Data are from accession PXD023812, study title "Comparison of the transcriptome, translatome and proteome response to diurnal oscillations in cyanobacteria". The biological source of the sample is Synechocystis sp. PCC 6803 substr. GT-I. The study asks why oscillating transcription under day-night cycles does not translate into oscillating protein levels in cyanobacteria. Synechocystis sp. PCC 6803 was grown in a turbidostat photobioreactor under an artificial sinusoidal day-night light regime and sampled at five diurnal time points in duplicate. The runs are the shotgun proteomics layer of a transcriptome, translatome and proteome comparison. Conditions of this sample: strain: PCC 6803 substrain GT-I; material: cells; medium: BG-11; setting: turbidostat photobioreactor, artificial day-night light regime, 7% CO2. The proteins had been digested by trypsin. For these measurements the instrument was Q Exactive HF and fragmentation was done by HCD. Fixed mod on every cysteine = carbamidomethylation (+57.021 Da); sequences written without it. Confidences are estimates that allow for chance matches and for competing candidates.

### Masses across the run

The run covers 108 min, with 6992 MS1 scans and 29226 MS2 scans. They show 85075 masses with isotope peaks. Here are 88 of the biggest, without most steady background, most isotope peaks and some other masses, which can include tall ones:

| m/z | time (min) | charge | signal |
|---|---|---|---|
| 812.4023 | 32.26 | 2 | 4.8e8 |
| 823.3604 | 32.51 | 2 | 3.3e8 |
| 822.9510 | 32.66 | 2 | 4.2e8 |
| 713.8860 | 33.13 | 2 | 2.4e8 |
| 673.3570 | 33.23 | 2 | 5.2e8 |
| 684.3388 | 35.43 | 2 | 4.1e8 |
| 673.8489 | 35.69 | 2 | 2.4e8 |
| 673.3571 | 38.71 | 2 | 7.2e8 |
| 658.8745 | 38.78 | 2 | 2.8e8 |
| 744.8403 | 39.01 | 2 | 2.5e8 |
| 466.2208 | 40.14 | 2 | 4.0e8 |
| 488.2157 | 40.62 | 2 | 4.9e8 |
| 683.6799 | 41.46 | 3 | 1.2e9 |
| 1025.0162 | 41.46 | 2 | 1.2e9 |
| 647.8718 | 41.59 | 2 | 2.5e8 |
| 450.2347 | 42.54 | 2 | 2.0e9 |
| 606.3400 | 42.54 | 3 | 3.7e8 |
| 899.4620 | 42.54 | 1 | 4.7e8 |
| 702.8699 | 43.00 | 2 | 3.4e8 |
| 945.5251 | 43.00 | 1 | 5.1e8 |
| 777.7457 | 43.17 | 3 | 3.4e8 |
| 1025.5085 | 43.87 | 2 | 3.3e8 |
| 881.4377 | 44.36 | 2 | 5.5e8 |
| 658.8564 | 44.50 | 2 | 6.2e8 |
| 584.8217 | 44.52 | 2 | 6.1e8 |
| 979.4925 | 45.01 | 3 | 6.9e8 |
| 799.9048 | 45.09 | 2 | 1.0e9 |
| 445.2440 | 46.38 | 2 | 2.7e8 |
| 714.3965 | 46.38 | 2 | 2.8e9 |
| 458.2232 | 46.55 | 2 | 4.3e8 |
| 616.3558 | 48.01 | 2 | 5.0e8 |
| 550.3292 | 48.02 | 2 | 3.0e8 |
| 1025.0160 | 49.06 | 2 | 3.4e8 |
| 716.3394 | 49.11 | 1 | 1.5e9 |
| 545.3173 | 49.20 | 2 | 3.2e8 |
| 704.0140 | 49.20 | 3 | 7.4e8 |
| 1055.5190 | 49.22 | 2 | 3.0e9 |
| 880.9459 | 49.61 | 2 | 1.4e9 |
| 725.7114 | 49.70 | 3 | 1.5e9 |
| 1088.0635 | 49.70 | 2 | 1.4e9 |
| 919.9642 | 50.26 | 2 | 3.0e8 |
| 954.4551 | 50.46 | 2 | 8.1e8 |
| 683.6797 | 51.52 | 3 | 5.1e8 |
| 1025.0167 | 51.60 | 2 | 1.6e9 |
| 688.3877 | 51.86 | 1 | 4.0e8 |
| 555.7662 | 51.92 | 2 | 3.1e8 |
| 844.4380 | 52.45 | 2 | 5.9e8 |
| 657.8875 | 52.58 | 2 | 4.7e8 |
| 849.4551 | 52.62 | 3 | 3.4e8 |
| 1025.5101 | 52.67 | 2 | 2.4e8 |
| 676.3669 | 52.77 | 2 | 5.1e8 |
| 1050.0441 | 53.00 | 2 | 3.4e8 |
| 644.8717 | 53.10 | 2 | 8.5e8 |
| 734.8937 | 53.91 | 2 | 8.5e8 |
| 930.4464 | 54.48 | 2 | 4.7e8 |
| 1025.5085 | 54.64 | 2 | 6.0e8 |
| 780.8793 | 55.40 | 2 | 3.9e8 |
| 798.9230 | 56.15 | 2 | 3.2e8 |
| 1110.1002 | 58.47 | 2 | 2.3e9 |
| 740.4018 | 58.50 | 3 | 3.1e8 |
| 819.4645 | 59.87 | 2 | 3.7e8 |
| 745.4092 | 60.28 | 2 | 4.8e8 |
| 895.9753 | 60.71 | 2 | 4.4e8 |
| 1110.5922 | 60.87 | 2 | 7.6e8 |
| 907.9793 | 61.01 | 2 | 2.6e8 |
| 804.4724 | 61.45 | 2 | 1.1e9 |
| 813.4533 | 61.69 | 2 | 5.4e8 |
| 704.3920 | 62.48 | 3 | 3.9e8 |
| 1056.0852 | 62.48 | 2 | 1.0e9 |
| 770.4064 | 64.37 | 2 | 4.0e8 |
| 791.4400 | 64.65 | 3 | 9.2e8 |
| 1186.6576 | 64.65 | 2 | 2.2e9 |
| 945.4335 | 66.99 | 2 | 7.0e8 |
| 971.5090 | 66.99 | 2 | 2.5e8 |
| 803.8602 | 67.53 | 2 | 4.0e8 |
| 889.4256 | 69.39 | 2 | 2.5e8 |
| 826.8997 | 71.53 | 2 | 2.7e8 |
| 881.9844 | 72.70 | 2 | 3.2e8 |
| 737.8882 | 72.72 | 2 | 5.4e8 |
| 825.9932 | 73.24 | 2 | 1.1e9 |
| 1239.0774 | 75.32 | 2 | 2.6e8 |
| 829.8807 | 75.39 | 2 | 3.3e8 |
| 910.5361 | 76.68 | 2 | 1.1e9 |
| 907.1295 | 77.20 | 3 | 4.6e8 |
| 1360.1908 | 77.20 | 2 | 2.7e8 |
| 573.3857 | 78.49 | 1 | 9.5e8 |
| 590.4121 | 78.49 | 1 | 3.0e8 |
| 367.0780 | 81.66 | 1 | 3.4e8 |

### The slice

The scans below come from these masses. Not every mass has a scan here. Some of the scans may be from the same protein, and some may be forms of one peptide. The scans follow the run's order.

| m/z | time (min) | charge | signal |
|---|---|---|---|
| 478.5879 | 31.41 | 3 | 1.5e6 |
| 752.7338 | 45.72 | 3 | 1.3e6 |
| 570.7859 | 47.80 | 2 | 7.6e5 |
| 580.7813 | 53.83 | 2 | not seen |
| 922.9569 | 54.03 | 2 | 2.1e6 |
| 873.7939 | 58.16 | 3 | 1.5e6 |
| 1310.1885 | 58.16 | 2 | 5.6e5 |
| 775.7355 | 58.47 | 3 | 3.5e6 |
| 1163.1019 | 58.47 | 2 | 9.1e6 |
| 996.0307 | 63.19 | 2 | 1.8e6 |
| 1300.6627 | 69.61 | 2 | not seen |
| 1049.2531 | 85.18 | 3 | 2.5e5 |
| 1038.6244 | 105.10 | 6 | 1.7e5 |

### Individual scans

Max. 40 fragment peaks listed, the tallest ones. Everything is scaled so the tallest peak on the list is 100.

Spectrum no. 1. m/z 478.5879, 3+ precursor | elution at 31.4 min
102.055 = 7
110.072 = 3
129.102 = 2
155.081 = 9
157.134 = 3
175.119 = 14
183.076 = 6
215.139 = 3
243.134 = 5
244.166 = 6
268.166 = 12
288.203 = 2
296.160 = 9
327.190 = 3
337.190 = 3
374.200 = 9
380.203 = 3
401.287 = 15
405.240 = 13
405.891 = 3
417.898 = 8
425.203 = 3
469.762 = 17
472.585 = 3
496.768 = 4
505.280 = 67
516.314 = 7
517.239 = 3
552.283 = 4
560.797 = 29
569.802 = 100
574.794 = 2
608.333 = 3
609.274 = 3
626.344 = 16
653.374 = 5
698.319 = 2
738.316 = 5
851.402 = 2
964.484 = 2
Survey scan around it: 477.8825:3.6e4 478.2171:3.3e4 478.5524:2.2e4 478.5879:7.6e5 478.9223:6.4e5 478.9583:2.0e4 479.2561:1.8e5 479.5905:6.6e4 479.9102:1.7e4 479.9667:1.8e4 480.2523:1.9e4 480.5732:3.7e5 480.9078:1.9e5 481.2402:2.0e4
Assignment: (-17.03)-QAIEAERHDLIR
Certainty: almost certain, 99%
Peak labels:
102.055  imm E
110.072  imm H
155.081  a2
175.119  y1
183.076  b2
215.139  int. IE-CO
243.134  int. IE
268.166  a3
288.203  y2
296.160  b3
327.190  y5++
380.203  y9+++
401.287  y3
405.240  y6++
417.898  y10+++
425.203  b4
469.762  y7++
472.585  parent-H2O+++
496.768  y8-NH3++
505.280  y8++
516.314  y4
517.239  b9++
560.797  y9-H2O++
569.802  y9++
626.344  y10++
653.374  y5

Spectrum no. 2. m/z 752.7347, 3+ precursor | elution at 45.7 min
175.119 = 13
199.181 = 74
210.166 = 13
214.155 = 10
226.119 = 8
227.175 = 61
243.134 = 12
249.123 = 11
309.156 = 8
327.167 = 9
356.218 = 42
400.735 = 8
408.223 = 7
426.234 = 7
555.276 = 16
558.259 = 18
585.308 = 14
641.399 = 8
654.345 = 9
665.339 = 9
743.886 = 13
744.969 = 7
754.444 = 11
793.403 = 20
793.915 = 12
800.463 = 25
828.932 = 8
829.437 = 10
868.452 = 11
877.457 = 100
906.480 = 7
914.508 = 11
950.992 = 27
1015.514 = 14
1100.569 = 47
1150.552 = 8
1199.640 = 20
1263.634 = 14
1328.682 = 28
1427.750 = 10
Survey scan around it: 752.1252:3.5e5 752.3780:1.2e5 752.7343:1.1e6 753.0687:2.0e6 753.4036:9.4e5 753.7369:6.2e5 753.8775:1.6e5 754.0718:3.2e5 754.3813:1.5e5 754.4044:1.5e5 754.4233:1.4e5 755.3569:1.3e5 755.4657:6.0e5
Assignment: LLEFPAGTVEVGENPAETVKR
Certainty: almost certain, 99%
Peak labels:
175.119  y1
199.181  a2
226.119  int. PAG
227.175  b2
243.134  int. LE
327.167  int. PAGT
356.218  b3
400.735  y7++
426.234  int. PAGTV
555.276  int. PAGTVE
800.463  y7
828.932  y16++
829.437  y16++ isotope
868.452  y17-H2O++
877.457  y17++
914.508  y8
950.992  y18++
1015.514  y19++
1100.569  y10
1199.640  y11
1328.682  y12
1427.750  y13
Further peaks fit a co-eluting peptide: QILDEIQSGQFAR/2 at m/z 752.89, with y6 665.339, y8 906.480, y10 1150.552, y11 1263.634

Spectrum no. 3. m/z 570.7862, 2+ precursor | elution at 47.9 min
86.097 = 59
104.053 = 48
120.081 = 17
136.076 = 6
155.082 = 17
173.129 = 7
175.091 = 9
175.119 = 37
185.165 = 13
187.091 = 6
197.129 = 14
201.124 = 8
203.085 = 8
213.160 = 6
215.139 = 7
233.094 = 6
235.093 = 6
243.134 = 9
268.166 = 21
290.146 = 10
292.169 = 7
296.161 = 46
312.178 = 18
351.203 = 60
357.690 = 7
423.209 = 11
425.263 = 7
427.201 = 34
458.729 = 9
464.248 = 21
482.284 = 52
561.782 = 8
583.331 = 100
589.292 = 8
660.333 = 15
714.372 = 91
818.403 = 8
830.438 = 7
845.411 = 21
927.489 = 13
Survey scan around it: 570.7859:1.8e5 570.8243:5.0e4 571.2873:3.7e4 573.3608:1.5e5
Assignment: (-17.03)-QLAMMTGLHR
Certainty: almost certain, 99%
Peak labels:
86.097  imm L/I
104.053  imm M
175.091  int. AM-CO
175.119  y1
197.129  a2
203.085  int. AM
233.094  int. MT
268.166  a3
292.169  y5++
296.161  b3
312.178  y2
357.690  y6++
423.209  y7++
425.263  y3
427.201  b4
458.729  y8++
482.284  y4
561.782  parent-H2O++
583.331  y5
714.372  y6
845.411  y7

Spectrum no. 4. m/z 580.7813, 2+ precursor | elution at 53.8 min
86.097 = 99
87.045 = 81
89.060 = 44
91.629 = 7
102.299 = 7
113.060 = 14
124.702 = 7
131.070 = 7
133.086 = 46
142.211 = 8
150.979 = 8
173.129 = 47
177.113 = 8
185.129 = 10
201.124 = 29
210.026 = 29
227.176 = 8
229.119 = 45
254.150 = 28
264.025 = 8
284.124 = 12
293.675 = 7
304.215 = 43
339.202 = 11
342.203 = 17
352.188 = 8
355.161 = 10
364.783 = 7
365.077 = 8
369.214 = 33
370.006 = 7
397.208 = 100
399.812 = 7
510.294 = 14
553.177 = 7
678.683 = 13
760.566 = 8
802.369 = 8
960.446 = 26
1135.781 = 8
Assignment: SIASYFWMR
Certainty: highly likely, 90%
Peak labels:
86.097  imm L/I
173.129  a2
201.124  b2
254.150  b3-H2O
802.369  y5
960.446  y7

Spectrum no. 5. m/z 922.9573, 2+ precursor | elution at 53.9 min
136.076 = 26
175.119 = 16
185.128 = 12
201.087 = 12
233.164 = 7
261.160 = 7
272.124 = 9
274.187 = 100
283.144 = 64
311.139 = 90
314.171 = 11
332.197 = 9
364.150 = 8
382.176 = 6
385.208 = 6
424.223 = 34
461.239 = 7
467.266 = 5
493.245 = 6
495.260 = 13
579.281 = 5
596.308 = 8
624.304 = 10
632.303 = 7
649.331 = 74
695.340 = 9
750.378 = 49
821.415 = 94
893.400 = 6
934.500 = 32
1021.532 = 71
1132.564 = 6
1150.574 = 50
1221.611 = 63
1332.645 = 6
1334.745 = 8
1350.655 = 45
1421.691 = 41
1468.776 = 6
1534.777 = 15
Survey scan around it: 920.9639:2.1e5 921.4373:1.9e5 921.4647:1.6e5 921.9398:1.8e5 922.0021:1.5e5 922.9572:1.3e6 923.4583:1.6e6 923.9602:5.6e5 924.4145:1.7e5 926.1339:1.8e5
Assignment: YFLAEAESIATPYDVR
Certainty: almost certain, 99%
Peak labels:
136.076  imm Y
175.119  y1
185.128  int. LA
201.087  int. AE
233.164  int. FL-CO
261.160  int. FL
272.124  int. AEA
274.187  y2
283.144  a2
311.139  b2
314.171  int. LAE
332.197  int. FLA
385.208  int. LAEA
424.223  b3
461.239  int. FLAE
467.266  a4
495.260  b4
596.308  a5
624.304  b5
632.303  y5-NH3
649.331  y5
695.340  b6
750.378  y6
821.415  y7
893.400  b8-H2O
934.500  y8
1021.532  y9
1132.564  y10-H2O
1150.574  y10
1221.611  y11
1332.645  y12-H2O
1350.655  y12
1421.691  y13
1534.777  y14

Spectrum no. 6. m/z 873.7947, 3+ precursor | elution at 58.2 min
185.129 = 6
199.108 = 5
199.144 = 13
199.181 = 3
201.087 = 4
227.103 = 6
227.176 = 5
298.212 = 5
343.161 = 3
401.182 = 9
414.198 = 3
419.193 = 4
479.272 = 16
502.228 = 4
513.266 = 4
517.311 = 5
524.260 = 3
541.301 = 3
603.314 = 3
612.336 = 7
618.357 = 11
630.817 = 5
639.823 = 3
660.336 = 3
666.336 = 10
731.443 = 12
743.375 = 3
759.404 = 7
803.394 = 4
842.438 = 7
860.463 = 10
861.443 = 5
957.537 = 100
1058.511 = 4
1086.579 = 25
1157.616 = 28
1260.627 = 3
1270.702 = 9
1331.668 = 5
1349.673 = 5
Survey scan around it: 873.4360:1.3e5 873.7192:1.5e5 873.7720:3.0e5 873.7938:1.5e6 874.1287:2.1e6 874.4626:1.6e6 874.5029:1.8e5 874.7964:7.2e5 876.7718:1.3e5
Assignment: VVVDQAFTPYGTALAEPELTTQLR
Certainty: almost certain, 99%
Peak labels:
185.129  int. AL
199.108  int. TP
199.144  b2
201.087  int. AE
227.103  int. EP
298.212  b3
343.161  int. VDQ
414.198  int. VDQA
419.193  int. TPYG
479.272  y8++
517.311  y4
541.301  b5
603.314  int. PYGTAL
612.336  b6
618.357  y5
731.443  y6
759.404  b7
842.438  b8-H2O
957.537  y8
1086.579  y9
1157.616  y10
1260.627  b12-H2O
1270.702  y11
1331.668  b13-H2O
1349.673  b13

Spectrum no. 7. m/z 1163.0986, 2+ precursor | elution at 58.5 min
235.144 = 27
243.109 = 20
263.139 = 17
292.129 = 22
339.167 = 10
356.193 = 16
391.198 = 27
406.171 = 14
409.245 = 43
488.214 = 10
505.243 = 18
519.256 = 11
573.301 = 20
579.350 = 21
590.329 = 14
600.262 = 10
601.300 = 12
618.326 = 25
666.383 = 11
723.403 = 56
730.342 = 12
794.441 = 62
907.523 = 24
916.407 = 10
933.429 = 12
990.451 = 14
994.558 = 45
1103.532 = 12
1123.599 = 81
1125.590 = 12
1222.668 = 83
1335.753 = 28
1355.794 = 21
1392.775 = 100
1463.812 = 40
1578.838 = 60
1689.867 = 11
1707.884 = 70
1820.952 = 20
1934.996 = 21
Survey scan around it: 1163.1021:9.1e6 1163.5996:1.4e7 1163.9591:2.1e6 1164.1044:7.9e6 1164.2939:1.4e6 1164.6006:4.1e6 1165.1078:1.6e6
Assignment: VYQNLEDAGLVESIAGSGIYVK
Certainty: almost certain, 99%
Peak labels:
235.144  a2
243.109  int. QN
263.139  b2
292.129  int. YQ
356.193  int. QNL
391.198  b3
406.171  int. YQN
409.245  y3
488.214  b4-NH3
505.243  b4
519.256  int. YQNL
579.350  y5
590.329  a5
601.300  b5-NH3
618.326  b5
666.383  y6
723.403  y7
730.342  b6-NH3
794.441  y8
907.523  y9
916.407  b8-NH3
933.429  b8
990.451  b9
994.558  y10
1103.532  b10
1123.599  y11
1222.668  y12
1335.753  y13
1392.775  y14
1463.812  y15
1578.838  y16
1689.867  y17-H2O
1707.884  y17
1820.952  y18
1934.996  y19

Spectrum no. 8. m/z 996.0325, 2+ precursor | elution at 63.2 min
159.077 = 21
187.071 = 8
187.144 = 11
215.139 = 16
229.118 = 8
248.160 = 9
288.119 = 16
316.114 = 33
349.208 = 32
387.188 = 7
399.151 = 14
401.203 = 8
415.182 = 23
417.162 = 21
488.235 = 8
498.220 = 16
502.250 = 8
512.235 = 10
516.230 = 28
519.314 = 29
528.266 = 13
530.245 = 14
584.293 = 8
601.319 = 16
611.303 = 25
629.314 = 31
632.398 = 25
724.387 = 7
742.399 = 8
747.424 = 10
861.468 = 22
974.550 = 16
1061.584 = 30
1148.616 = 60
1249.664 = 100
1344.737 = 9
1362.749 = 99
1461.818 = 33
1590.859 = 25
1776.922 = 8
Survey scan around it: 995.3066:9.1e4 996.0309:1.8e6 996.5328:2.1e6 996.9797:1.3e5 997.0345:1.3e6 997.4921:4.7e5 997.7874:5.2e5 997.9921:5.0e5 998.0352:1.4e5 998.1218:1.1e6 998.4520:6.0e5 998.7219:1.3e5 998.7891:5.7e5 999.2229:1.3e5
Assignment: ITN(+0.98)AEVLTSSLNDLGITTK
Certainty: highly likely, 95%
Peak labels:
159.077  int. N(+0.98)A-CO
187.071  int. N(+0.98)A
187.144  a2
215.139  b2
229.118  int. EV
248.160  y2
288.119  int. TN(+0.98)A
316.114  int. N(+0.98)AE
349.208  y3
401.203  b4
415.182  int. N(+0.98)AEV
417.162  int. TN(+0.98)AE
502.250  a5
512.235  b5-H2O
519.314  y5
530.245  b5
601.319  a6
611.303  b6-H2O
629.314  b6
632.398  y6
724.387  b7-H2O
742.399  b7
747.424  y7
861.468  y8
974.550  y9
1061.584  y10
1148.616  y11
1249.664  y12
1344.737  y13-H2O
1362.749  y13
1461.818  y14
1590.859  y15
1776.922  y17

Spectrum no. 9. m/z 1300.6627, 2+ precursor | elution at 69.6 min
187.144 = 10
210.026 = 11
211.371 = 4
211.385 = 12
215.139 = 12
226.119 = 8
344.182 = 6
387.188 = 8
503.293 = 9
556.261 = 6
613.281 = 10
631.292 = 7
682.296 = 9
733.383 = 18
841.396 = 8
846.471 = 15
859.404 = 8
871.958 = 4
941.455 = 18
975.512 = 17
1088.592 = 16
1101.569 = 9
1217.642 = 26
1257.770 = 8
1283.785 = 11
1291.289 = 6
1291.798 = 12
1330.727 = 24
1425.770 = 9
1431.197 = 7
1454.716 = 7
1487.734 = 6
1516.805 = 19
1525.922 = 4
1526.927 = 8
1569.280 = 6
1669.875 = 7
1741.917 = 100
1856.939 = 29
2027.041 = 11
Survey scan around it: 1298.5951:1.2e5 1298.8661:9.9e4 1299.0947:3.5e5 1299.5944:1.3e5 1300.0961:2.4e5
Assignment: TLEETGLDPQWLELEITENTLR
Certainty: almost certain, 99%
Peak labels:
187.144  a2
215.139  b2
226.119  int. PQ
344.182  b3
387.188  int. TGLD
503.293  y4
556.261  b5-H2O
613.281  b6-H2O
631.292  b6
733.383  y6
841.396  b8-H2O
846.471  y7
859.404  b8
975.512  y8
1088.592  y9
1217.642  y10
1330.727  y11
1516.805  y12
1741.917  y14
1856.939  y15
2027.041  y17

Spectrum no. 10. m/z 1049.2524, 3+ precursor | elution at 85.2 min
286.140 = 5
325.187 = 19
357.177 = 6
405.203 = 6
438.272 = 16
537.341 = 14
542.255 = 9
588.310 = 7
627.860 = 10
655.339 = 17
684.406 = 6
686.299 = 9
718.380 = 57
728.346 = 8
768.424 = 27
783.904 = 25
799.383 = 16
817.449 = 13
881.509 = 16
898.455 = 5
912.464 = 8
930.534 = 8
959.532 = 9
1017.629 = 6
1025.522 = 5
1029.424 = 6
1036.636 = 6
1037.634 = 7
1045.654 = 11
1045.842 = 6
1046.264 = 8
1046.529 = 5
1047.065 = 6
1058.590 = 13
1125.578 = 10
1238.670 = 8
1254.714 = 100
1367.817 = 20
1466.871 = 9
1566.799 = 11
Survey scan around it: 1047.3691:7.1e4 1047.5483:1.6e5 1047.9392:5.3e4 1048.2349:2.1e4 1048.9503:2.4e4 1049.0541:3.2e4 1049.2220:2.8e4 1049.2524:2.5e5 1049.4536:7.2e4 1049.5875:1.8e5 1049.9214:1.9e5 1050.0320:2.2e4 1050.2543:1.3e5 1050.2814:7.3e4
Assignment: DIGAGQLILN(+0.98)ELEQALVIPVQLVPMETLK
Certainty: highly likely, 95%
Peak labels:
286.140  b3
325.187  int. PVQ
357.177  b4
438.272  int. IPVQ
537.341  int. PVQLV
542.255  b6
627.860  y11++
655.339  b7
684.406  y12++
718.380  y6
768.424  b8
817.449  y7
881.509  b9
930.534  y8
1058.590  y9
1125.578  b11
1238.670  b12
1254.714  y11
1466.871  y13
1566.799  b15

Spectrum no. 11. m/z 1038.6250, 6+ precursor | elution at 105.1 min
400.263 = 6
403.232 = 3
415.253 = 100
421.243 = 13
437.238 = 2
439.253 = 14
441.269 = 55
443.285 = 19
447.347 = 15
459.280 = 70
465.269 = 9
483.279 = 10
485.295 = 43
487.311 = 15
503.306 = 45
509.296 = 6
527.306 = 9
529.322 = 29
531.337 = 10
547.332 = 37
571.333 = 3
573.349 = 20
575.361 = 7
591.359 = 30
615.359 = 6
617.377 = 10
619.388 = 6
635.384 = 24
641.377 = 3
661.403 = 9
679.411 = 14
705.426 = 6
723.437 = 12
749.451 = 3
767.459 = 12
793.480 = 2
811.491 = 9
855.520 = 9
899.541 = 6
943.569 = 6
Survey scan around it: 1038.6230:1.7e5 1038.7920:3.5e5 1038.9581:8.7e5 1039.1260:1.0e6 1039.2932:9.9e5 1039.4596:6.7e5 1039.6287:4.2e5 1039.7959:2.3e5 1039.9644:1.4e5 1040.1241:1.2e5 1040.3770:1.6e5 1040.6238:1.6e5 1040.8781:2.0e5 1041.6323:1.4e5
Assignment: no reliable match

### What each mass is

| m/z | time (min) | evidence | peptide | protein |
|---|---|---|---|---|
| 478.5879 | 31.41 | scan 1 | (-17.03)-QAIEAERHDLIR | Sll1961 protein (P73804) |
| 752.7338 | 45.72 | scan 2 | LLEFPAGTVEVGENPAETVKR | Sll1054 protein (P72646) |
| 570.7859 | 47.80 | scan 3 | (-17.03)-QLAMMTGLHR | Sll1961 protein (P73804) |
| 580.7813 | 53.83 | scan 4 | SIASYFWMR | Sll1054 protein (P72646) |
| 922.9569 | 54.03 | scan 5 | YFLAEAESIATPYDVR | Sll1961 protein (P73804) |
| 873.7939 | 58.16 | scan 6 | VVVDQAFTPYGTALAEPELTTQLR | ggpS |
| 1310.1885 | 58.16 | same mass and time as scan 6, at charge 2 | VVVDQAFTPYGTALAEPELTTQLR | ggpS |
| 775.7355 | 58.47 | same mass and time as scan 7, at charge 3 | VYQNLEDAGLVESIAGSGIYVK | Sll1961 protein (P73804) |
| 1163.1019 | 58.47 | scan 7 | VYQNLEDAGLVESIAGSGIYVK | Sll1961 protein (P73804) |
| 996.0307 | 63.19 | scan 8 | ITN(+0.98)AEVLTSSLNDLGITTK | Slr0376 protein (Q55590) |
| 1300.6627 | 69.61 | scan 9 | TLEETGLDPQWLELEITENTLR | Slr1102 protein (P72746) |
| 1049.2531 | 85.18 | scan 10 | DIGAGQLILN(+0.98)ELEQALVIPVQLVPMETLK | Sll1961 protein (P73804) |
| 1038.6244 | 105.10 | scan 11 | no label | - |

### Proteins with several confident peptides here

- Scans 1, 3, 5, 7 and 10: 5 peptides of Sll1961 protein (sll1961, P73804). These scans cover residues 87-96, 102-123, 191-219, 235-250 and 335-346 of its 388 residues.
- Scans 2 and 4: 2 peptides of Sll1054 protein (sll1054, P72646). These scans cover residues 79-99 and 176-184 of its 187 residues.